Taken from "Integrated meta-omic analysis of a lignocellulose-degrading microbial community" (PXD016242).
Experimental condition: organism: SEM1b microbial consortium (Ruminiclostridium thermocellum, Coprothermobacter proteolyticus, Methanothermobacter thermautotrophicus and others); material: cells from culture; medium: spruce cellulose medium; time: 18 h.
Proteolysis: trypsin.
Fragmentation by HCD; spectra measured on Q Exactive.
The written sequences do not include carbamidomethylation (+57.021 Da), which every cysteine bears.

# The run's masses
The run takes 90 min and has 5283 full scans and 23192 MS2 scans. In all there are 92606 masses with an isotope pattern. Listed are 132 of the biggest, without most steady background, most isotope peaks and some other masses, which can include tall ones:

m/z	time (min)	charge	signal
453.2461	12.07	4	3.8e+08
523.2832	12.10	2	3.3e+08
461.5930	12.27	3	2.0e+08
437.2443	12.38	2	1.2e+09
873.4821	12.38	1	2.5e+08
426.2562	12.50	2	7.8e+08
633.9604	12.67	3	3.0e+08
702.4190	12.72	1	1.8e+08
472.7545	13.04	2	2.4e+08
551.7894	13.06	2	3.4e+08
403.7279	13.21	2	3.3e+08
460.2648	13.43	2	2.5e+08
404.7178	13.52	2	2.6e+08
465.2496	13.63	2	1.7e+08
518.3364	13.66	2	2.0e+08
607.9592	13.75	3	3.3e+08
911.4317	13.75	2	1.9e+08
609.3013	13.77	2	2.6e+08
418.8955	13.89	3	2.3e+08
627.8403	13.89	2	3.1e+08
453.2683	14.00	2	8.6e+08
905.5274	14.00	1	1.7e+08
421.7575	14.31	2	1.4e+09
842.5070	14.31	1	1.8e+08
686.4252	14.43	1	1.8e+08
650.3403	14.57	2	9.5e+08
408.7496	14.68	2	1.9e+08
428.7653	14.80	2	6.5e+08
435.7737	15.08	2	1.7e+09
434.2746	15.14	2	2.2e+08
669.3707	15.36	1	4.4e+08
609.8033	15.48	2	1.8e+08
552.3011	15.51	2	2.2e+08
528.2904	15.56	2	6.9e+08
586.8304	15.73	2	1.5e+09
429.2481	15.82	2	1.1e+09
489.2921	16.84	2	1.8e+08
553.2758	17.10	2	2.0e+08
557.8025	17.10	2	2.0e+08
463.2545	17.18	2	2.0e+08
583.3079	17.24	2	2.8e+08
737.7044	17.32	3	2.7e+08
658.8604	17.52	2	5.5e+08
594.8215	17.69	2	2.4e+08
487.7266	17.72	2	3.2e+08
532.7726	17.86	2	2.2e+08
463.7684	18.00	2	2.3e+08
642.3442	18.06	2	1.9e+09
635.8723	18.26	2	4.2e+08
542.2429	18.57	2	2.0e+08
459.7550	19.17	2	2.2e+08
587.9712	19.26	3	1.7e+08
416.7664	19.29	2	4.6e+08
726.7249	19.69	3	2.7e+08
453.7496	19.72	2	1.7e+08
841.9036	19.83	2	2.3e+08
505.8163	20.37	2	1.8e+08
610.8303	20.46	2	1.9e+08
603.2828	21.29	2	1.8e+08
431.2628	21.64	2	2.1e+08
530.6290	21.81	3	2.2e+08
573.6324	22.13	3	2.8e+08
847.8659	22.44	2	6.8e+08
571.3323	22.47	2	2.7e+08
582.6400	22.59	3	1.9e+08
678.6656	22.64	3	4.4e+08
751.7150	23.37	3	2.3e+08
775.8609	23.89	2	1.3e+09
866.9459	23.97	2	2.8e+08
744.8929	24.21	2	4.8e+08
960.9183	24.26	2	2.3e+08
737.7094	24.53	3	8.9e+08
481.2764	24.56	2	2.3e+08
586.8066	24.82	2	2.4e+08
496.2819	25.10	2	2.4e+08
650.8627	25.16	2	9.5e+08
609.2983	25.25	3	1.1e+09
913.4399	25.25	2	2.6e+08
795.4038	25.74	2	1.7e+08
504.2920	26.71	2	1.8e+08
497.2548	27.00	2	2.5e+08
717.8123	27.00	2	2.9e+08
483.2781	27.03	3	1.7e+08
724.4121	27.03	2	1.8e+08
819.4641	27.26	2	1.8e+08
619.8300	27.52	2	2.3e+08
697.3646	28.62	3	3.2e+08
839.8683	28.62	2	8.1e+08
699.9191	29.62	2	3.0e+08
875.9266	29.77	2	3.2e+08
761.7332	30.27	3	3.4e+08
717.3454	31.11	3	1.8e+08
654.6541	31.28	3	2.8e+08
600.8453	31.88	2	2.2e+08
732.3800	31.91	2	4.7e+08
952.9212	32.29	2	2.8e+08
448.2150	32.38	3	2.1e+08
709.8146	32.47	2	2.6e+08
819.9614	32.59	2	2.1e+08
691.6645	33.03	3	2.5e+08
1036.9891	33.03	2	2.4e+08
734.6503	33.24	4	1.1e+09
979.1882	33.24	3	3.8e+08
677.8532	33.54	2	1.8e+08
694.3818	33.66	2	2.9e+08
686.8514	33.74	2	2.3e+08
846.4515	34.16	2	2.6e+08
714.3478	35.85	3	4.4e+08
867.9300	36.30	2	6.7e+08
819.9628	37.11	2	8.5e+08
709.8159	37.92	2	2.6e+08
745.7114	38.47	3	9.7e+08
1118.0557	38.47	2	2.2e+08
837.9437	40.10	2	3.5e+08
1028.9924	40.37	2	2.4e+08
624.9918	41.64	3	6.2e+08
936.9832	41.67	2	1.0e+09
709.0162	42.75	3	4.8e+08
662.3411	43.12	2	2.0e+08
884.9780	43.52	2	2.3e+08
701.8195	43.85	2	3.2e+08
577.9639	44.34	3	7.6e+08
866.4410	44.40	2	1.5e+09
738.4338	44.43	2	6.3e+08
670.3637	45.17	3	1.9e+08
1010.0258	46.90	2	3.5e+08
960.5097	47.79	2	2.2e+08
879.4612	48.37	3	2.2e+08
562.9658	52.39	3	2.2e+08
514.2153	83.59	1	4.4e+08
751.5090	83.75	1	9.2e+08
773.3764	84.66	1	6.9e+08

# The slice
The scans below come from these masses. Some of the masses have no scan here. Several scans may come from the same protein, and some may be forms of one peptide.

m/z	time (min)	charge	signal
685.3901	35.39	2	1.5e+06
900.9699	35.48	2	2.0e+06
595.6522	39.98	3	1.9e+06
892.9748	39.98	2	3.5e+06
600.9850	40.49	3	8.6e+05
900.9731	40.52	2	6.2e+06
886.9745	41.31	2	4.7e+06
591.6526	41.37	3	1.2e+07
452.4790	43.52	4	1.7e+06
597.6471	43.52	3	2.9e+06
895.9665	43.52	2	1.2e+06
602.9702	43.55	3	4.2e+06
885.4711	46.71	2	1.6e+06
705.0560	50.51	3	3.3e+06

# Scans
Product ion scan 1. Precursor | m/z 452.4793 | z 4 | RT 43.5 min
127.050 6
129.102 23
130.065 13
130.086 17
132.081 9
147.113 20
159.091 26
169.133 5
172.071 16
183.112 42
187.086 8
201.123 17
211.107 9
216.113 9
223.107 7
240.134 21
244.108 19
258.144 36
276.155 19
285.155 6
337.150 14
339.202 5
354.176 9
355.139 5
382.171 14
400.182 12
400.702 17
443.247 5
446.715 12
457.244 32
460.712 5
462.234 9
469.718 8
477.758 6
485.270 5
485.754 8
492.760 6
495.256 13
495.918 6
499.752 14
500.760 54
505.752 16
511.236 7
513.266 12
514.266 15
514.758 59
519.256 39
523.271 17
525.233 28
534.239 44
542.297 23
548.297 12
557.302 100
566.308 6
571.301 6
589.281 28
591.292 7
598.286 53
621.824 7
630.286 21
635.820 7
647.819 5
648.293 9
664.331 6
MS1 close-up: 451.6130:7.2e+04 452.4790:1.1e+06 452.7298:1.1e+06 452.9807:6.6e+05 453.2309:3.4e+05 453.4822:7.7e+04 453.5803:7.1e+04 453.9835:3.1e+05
Sequence: EVGNIVPVISIEGWEK with a calcium ion in place of two protons (+37.947 Da) (unlocalised)
Probability: 40%
Protein: Fe-S oxidoreductase (COPRO5265_1239, B5Y9U8, Coprothermobacter proteolyticus), if the peptide is right
Peak identities: y10^2+ 598.29 | y4 519.26 | a3 258.14 | y10-H2O^2+ 589.28 | W immonium 159.09 | y1-H2O 129.10 | y1 147.11 | y2 276.16 | a2 201.12 | y1-NH3 130.09 | b4-H2O 382.17 | b5-H2O 495.26 | b5 513.27 | b4 400.18 | y3 462.23 | b2-H2O 211.11 | y3-NH3^2+ 223.11 | int GNI 285.16 | a5 485.27 | y11^2+ 647.82

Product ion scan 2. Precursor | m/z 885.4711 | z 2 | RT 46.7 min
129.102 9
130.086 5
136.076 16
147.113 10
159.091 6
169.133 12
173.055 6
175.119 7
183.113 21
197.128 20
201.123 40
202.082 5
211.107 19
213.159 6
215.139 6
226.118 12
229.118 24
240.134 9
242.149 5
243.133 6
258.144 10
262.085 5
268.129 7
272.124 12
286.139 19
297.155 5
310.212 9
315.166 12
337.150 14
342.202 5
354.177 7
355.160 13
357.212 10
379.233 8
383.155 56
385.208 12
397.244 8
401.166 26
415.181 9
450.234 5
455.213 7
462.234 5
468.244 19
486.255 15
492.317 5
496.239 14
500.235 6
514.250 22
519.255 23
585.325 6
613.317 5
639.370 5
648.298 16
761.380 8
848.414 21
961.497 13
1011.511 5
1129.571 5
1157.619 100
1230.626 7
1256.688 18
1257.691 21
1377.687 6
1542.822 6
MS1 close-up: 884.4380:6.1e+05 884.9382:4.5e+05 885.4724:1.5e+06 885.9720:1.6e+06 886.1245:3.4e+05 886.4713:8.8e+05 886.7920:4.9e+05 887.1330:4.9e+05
Sequence: EVGN(+0.98)IVPVISIEGWEK
Probability: 99%
Protein: Fe-S oxidoreductase (COPRO5265_1239, B5Y9U8, Coprothermobacter proteolyticus)
Peak identities: y10 1157.62 | b4-H2O 383.16 | a2 201.12 | b4 401.17 | b2 229.12 | y4 519.26 | b5 514.25 | y11 13C 1257.69 | y7 848.41 | int VP 197.13 | b3 286.14 | b2-H2O 211.11 | y11 1256.69 | y5 648.30 | a5 486.26 | b5-H2O 496.24 | y8 961.50 | int VGN(+0.98) 272.12 | int VP-CO 169.13 | int VGN(+0.98)I 385.21 | a3 258.14 | y1 147.11 | int IVP 310.21 | y1-H2O 129.10 | int PVIS 397.24 | y6 761.38 | b3-H2O 268.13 | int IE 243.13 | int IV 213.16 | a6 585.33 | int GN(+0.98) 173.06 | int IE-CO 215.14 | W immonium 159.09 | y1-NH3 130.09 | int PVISIE 639.37 | y3 462.23 | b6 613.32

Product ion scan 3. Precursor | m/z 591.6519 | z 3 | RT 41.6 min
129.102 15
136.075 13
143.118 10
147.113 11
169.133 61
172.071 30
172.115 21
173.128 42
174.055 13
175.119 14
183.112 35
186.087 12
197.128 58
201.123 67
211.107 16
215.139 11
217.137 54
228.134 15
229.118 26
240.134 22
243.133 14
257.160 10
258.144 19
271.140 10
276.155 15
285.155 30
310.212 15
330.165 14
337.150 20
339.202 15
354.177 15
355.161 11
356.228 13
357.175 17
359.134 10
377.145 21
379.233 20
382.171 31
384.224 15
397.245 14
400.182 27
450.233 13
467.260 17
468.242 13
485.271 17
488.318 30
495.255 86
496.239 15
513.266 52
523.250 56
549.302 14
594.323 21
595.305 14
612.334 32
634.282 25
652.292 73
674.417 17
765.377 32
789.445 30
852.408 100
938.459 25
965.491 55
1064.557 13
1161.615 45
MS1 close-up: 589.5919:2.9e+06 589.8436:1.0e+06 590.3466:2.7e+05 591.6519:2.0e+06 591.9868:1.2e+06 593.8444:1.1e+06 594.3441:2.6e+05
Sequence: EVGNIVPVISIEGW(+3.99)EK
Probability: 90%
Protein: Fe-S oxidoreductase (COPRO5265_1239, B5Y9U8, Coprothermobacter proteolyticus)
Peak identities: y7 852.41 | b5-H2O 495.26 | y5 652.29 | a2 201.12 | int VP-CO 169.13 | int VP 197.13 | y4 523.25 | y8 965.49 | b5 513.27 | y10 1161.62 | b6 612.33 | y6 765.38 | b4-H2O 382.17 | int GN 172.07 | int GNI 285.16 | b4 400.18 | b2 229.12 | y5-H2O 634.28 | int EGW(+3.99) 377.15 | b6-H2O 594.32 | a3 258.14 | a5 485.27 | b2-H2O 211.11 | y1-H2O 129.10 | int IVP 310.21 | int NI 228.13 | y2 276.16 | int VGNI 384.22 | b5-NH3 496.24 | int PVIS 397.25 | int IE 243.13 | b6-NH3 595.31 | int SIE 330.17 | y9 1064.56 | int IE-CO 215.14 | y1 147.11 | int VGN 271.14 | int EGW(+3.99)-H2O 359.13

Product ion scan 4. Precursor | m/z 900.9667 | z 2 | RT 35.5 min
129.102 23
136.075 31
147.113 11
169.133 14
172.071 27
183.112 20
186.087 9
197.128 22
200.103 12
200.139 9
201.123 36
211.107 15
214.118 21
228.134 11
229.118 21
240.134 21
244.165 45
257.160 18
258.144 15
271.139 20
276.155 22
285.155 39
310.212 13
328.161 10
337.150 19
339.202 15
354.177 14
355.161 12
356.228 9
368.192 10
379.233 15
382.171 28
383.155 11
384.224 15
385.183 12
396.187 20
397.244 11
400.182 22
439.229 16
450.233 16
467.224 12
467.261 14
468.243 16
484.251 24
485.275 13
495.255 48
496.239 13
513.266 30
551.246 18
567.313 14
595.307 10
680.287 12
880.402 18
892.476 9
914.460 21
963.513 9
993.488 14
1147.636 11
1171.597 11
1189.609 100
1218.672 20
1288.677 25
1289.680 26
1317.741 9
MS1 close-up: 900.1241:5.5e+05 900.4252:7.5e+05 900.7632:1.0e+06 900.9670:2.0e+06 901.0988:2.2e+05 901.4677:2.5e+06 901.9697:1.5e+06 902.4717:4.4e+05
Relative to scan 3, this peptide measures about 27.98 Da heavier. Recurring here: that scan's b2, b4, b5, y1 and y2. Shifted by that mass: that scan's y4 to 551.25, y5 to 680.29, y7 to 880.40, y8 to 993.49, y10 to 1189.61.
Sequence: EVGNIVPVISIEGW(+31.99)EK
Probability: 90%
Protein: Fe-S oxidoreductase (COPRO5265_1239, B5Y9U8, Coprothermobacter proteolyticus)
Peak identities: y10 1189.61 | b5-H2O 495.26 | int GNI 285.16 | a2 201.12 | b5 513.27 | b4-H2O 382.17 | y11 13C 1289.68 | y11 1288.68 | y1-H2O 129.10 | b4 400.18 | y2 276.16 | b2 229.12 | int VGN 271.14 | y7 880.40 | y4 551.25 | a3 258.14 | int VGNI 384.22 | b2-H2O 211.11 | y8 993.49 | b5-NH3 496.24 | int IVP 310.21 | y5 680.29 | int PVIS 397.24 | y1 147.11 | y10-H2O 1171.60 | b4-NH3 383.16 | y10^2+ 595.31

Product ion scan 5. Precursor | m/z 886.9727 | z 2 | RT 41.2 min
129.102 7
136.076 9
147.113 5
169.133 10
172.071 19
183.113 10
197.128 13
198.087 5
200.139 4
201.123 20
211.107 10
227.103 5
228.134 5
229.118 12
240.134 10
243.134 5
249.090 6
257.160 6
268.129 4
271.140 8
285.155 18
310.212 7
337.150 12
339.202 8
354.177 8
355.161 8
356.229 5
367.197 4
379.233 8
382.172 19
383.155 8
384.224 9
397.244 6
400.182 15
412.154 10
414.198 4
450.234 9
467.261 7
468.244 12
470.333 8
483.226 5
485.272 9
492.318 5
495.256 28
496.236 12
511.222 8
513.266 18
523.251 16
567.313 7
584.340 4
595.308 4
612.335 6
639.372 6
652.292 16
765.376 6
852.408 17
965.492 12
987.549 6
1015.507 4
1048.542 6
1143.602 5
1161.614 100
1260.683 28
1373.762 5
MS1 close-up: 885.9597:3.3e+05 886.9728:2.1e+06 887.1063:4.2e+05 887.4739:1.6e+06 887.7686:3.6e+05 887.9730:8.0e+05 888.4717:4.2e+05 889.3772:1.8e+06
Same neutral mass as scan 3, at another charge and at about the same time. Recurring here: scan 3's b6, y1, y4, y5, y6, y7, y8 and y10.
Sequence: EVGNIVPVISIEGW(+3.99)EK
Probability: 85%
Protein: Fe-S oxidoreductase (COPRO5265_1239, B5Y9U8, Coprothermobacter proteolyticus)
Peak identities: y10 1161.61 | b5-H2O 495.26 | y11 1260.68 | a2 201.12 | int GN 172.07 | b4-H2O 382.17 | b5 513.27 | int GNI 285.16 | y7 852.41 | y4 523.25 | y5 652.29 | b4 400.18 | int VP 197.13 | b5-NH3 496.24 | y8 965.49 | b2 229.12 | b2-H2O 211.11 | int VP-CO 169.13 | a5 485.27 | int VGNI 384.22 | b4-NH3 383.16 | int VGN 271.14 | int IVP 310.21 | y1-H2O 129.10 | int PVIS 397.24 | y6 765.38 | int PVISIE 639.37 | b6 612.34 | y12 1373.76 | y10-H2O 1143.60 | y1 147.11 | int NI 228.13 | int IE 243.13 | a6 584.34 | b6-NH3 595.31 | int NI-CO 200.14 | b3-H2O 268.13

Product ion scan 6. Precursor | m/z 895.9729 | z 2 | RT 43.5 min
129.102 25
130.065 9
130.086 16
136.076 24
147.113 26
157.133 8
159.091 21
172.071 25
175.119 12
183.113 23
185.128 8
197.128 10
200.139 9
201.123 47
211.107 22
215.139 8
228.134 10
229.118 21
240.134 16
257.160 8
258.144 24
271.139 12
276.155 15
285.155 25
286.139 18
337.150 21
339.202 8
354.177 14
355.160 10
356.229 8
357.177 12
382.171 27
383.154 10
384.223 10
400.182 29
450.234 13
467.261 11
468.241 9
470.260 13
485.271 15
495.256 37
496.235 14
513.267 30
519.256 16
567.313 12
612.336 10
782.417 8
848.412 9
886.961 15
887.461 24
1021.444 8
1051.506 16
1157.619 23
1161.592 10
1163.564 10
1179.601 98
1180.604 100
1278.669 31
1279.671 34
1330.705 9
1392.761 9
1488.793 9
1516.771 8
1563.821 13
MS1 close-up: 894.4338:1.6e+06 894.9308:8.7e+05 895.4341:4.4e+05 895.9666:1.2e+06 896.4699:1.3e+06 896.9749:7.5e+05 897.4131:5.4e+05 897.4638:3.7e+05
Compared with scan 4, the neutral mass is about 9.99 Da lighter. The peaks in common include scan 4's b2, b4, b5, y1 and y2. Shifted by that mass: that scan's y10 to 1179.60, y11 to 1278.67.
Sequence: EVGNIVPVISIEGWEK with a sodium ion in place of a proton (+21.982 Da); the site is not settled
Probability: 90%
Protein: Fe-S oxidoreductase (COPRO5265_1239, B5Y9U8, Coprothermobacter proteolyticus)
Peak identities: y10 13C 1180.60 | y10 1179.60 | a2 201.12 | b5-H2O 495.26 | y11 13C 1279.67 | y11 1278.67 | b5 513.27 | b4 400.18 | b4-H2O 382.17 | y1 147.11 | int GNI 285.16 | int GN 172.07 | y1-H2O 129.10 | a3 258.14 | parent-NH3^2+ 887.46 | b2-H2O 211.11 | b2 229.12 | W immonium 159.09 | b3 286.14 | y1-NH3 130.09 | y4 519.26 | y2 276.16 | parent-H2O^2+ 886.96 | a5 485.27 | b5-NH3 496.24 | int VGN 271.14 | b4-NH3 383.15 | int VP 197.13 | int NI 228.13 | int VGNI 384.22 | b6 612.34 | y10-H2O 1161.59 | int NI-CO 200.14

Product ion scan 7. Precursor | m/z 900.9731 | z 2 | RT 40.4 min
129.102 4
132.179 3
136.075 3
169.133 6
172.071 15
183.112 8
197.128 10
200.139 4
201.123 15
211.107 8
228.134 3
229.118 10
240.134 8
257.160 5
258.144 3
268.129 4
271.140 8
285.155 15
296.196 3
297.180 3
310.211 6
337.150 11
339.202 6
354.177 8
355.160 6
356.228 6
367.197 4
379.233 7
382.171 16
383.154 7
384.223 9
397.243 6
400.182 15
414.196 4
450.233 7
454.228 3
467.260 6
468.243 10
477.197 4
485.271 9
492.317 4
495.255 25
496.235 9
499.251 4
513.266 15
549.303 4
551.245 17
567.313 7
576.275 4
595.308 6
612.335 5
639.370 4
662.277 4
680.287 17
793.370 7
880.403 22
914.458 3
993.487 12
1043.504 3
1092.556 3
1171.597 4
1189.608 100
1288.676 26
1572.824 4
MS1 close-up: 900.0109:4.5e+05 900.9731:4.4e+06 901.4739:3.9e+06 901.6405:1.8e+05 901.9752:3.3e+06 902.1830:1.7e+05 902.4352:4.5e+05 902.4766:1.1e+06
The same precursor as scan 4, but 5 min later. The peaks in common include scan 4's b5, y4, y5, y7, y8, y10, y10^2+ and y11.
Sequence: EVGNIVPVISIEGW(+31.99)EK
Probability: 90%
Protein: Fe-S oxidoreductase (COPRO5265_1239, B5Y9U8, Coprothermobacter proteolyticus)
Peak identities: y10 1189.61 | y11 1288.68 | b5-H2O 495.26 | y7 880.40 | y4 551.25 | y5 680.29 | b4-H2O 382.17 | b5 513.27 | int GNI 285.16 | a2 201.12 | b4 400.18 | int GN 172.07 | y8 993.49 | b2 229.12 | int VP 197.13 | int VGNI 384.22 | b5-NH3 496.24 | a5 485.27 | int VGN 271.14 | b2-H2O 211.11 | y6 793.37 | b4-NH3 383.15 | int VP-CO 169.13 | y10^2+ 595.31 | int PVIS 397.24 | int IVP 310.21 | b6 612.34 | y10-H2O 1171.60 | y3-NH3 477.20 | int PVISIE 639.37 | b3-H2O 268.13 | int NI-CO 200.14 | y5-H2O 662.28 | y1-H2O 129.10 | y14 1572.82 | int VPV 296.20 | int NI 228.13 | y9 1092.56 | a3 258.14

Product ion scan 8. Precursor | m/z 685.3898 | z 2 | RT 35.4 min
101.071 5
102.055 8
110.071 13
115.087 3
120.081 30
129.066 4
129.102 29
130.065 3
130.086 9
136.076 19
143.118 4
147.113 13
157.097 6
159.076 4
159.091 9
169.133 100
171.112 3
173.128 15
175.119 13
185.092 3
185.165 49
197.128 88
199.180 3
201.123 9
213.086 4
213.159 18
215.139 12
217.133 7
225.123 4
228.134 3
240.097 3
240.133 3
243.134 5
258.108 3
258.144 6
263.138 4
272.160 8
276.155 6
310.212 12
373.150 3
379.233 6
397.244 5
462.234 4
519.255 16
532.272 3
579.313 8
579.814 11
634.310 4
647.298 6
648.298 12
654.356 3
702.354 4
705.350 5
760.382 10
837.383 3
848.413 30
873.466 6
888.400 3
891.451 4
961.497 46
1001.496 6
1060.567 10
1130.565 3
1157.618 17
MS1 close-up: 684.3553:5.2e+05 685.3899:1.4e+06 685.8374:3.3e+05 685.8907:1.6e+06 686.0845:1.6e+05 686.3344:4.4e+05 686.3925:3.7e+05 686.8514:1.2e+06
Against scan 2, the neutral mass is about 400.16 Da lighter. Recurring here: scan 2's y1, y3, y4, y5, y7, y8 and y10. Moved by the same mass: that scan's b6 to 213.16 (b2 here).
Sequence: IVPVISIEGWEK
Probability: 99%
Protein: Fe-S oxidoreductase (COPRO5265_1239, B5Y9U8, Coprothermobacter proteolyticus)
Peak identities: a2 185.17 | y8 961.50 | y7 848.41 | y1-H2O 129.10 | b2 213.16 | y10 1157.62 | y4 519.26 | y1 147.11 | b3 310.21 | y5 648.30 | y10^2+ 13C 579.81 | y9 1060.57 | W immonium 159.09 | y1-NH3 130.09 | E immonium 102.06 | y10^2+ 579.31 | y2-H2O 258.14 | y2 276.16 | int PVIS 397.24 | y3 462.23 | int EGW 373.15

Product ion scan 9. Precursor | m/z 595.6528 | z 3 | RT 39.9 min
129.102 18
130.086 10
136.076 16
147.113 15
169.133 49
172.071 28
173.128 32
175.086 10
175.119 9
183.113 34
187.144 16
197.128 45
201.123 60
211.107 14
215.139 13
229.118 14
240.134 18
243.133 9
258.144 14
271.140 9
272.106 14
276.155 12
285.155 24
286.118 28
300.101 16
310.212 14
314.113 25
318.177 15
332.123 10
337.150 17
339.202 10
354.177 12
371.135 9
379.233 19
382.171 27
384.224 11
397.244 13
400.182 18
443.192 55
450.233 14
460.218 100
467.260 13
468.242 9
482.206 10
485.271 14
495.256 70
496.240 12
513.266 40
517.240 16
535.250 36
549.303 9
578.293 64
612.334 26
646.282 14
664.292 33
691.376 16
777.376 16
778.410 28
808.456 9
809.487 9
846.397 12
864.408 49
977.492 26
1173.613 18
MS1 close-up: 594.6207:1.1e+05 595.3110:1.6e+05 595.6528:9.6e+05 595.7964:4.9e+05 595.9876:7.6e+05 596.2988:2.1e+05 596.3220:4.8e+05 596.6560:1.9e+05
Against scan 6, this peptide measures about 5.99 Da lighter. Shared peaks include scan 6's b2, b4, b5, b6, y1 and y2. Moved by the same mass: scan 6's y10 to 1173.61.
Sequence: EVGNIVPVISIEGW(+15.99)EK
Probability: 75%
Protein: Fe-S oxidoreductase (COPRO5265_1239, B5Y9U8, Coprothermobacter proteolyticus), if the peptide is right
Peak identities: y3-H2O 460.22 | b5-H2O 495.26 | a2 201.12 | int VP-CO 169.13 | y7 864.41 | int VP 197.13 | b5 513.27 | y4 535.25 | y5 664.29 | int GN 172.07 | b4-H2O 382.17 | y8 977.49 | b6 612.33 | int W(+15.99)E-H2O 314.11 | int GNI 285.16 | y1-H2O 129.10 | y10 1173.61 | b4 400.18 | y6 777.38 | b7-H2O 691.38 | y4-H2O 517.24 | y1 147.11 | y5-H2O 646.28 | b2 229.12 | b2-H2O 211.11 | int IVP 310.21 | a3 258.14 | a5 485.27 | int PVIS 397.24 | int IE-CO 215.14 | b5-NH3 496.24 | y7-H2O 846.40 | y2 276.16 | int VGNI 384.22 | int W(+15.99)E 332.12 | y1-NH3 130.09 | int VGN 271.14 | int IE 243.13 | b8 808.46

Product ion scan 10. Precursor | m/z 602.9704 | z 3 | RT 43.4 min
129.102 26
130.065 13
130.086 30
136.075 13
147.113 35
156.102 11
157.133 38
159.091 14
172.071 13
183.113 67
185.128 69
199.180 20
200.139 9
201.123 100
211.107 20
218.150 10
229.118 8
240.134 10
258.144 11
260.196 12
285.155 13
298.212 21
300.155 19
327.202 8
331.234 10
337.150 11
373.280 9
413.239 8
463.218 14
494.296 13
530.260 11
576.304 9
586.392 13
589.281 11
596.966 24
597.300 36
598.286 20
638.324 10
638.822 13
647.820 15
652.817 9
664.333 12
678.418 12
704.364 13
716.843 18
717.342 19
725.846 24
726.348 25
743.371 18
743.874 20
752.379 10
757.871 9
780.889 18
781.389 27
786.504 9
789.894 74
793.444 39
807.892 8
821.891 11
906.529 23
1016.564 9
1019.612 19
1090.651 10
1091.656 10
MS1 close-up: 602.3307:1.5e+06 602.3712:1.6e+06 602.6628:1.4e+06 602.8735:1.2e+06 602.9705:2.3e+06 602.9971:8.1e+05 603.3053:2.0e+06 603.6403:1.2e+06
Sequence: EVGNIVPVISIEGWEK + a calcium ion in place of two protons (+37.947 Da) (site open)
Probability: 25%
Could also be: SIGSTDDWNRATEILK selected as M+1 [15%]
Protein: Fe-S oxidoreductase (COPRO5265_1239, B5Y9U8, Coprothermobacter proteolyticus), if the peptide is right
Peak identities (best match): a2 201.12 | y14^2+ 789.89 | parent-H2O^3+ 13C 597.30 | y1 147.11 | y1-NH3 130.09 | y14-H2O^2+ 13C 781.39 | y1-H2O 129.10 | parent-H2O^3+ 596.97 | y10^2+ 598.29 | b2-H2O 211.11 | y14-H2O^2+ 780.89 | y11^2+ 647.82 | W immonium 159.09 | y12^2+ 704.36 | int GNI 285.16 | y10-H2O^2+ 589.28 | a3 258.14 | y13-H2O^2+ 752.38 | b2 229.12 | int NIV 327.20

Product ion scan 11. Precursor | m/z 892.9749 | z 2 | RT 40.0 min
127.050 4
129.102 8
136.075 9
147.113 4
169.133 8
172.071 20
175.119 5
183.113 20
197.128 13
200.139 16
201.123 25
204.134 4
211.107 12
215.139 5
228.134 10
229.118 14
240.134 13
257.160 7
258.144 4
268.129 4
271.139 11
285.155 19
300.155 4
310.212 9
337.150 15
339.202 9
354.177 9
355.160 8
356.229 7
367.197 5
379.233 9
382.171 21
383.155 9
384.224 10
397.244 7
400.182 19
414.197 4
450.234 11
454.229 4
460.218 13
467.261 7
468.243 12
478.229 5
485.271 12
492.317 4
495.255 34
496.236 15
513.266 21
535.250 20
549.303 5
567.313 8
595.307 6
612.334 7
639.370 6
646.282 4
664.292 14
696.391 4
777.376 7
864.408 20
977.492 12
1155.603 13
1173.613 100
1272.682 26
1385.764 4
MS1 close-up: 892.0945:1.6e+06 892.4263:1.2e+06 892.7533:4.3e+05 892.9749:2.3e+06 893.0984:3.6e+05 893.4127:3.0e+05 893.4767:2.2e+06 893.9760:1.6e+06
Compared with scan 6, this peptide measures about 6.00 Da lighter. The peaks in common include that scan's b2, b4, b5, b6 and y1. Shifted by that mass: that scan's y10 to 1173.61, y11 to 1272.68.
Sequence: EVGNIVPVISIEGW(+15.99)EK
Probability: 75%
Protein: Fe-S oxidoreductase (COPRO5265_1239, B5Y9U8, Coprothermobacter proteolyticus), if the peptide is right
Peak identities: y10 1173.61 | b5-H2O 495.26 | y11 1272.68 | a2 201.12 | b5 513.27 | b4-H2O 382.17 | int GN 172.07 | y4 535.25 | y7 864.41 | int GNI 285.16 | b4 400.18 | int NI-CO 200.14 | b5-NH3 496.24 | b2 229.12 | y5 664.29 | y3-H2O 460.22 | y10-H2O 1155.60 | int VP 197.13 | y8 977.49 | b2-H2O 211.11 | a5 485.27 | int VGN 271.14 | int VGNI 384.22 | int NI 228.13 | b4-NH3 383.16 | int IVP 310.21 | int VP-CO 169.13 | y1-H2O 129.10 | y6 777.38 | int PVIS 397.24 | b6 612.33 | int PVISIE 639.37 | b6-NH3 595.31 | y3 478.23 | y5-H2O 646.28 | y1 147.11 | int IEG 300.16 | b3-H2O 268.13 | a3 258.14 | y12 1385.76

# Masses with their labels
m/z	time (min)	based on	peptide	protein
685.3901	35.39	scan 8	IVPVISIEGWEK	Fe-S oxidoreductase (B5Y9U8)
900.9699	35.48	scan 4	EVGNIVPVISIEGW(+31.99)EK	Fe-S oxidoreductase (B5Y9U8)
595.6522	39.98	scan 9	EVGNIVPVISIEGW(+15.99)EK (uncertain)	Fe-S oxidoreductase (B5Y9U8), if the peptide is right
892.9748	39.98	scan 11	EVGNIVPVISIEGW(+15.99)EK (uncertain)	Fe-S oxidoreductase (B5Y9U8), if the peptide is right
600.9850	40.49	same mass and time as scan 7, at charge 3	EVGNIVPVISIEGW(+31.99)EK	Fe-S oxidoreductase (B5Y9U8)
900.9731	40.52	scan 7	EVGNIVPVISIEGW(+31.99)EK	Fe-S oxidoreductase (B5Y9U8)
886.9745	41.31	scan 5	EVGNIVPVISIEGW(+3.99)EK	Fe-S oxidoreductase (B5Y9U8)
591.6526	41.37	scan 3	EVGNIVPVISIEGW(+3.99)EK	Fe-S oxidoreductase (B5Y9U8)
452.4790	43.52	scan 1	EVGNIVPVISIEGWEK, carrying a calcium ion in place of two protons (+37.947 Da) at an undetermined site (only a guess)	Fe-S oxidoreductase (B5Y9U8), if the peptide is right
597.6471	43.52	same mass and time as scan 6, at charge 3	EVGNIVPVISIEGWEK and a sodium ion in place of a proton (+21.982 Da), position not fixed by the fragments	Fe-S oxidoreductase (B5Y9U8)
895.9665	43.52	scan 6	EVGNIVPVISIEGWEK + a sodium ion in place of a proton (+21.982 Da) (site open)	Fe-S oxidoreductase (B5Y9U8)
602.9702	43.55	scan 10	EVGNIVPVISIEGWEK with a calcium ion in place of two protons (+37.947 Da); the site is not settled (only a guess)	Fe-S oxidoreductase (B5Y9U8), if the peptide is right
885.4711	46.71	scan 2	EVGN(+0.98)IVPVISIEGWEK	Fe-S oxidoreductase (B5Y9U8)
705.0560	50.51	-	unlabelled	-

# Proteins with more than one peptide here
- Scans 2, 3, 4, 5, 6, 7 and 8: 2 peptides of Fe-S oxidoreductase (COPRO5265_1239, B5Y9U8, Coprothermobacter proteolyticus). These scans cover residues 200-215 of its 477 residues. Scans 1, 9, 10 and 11 may belong here too.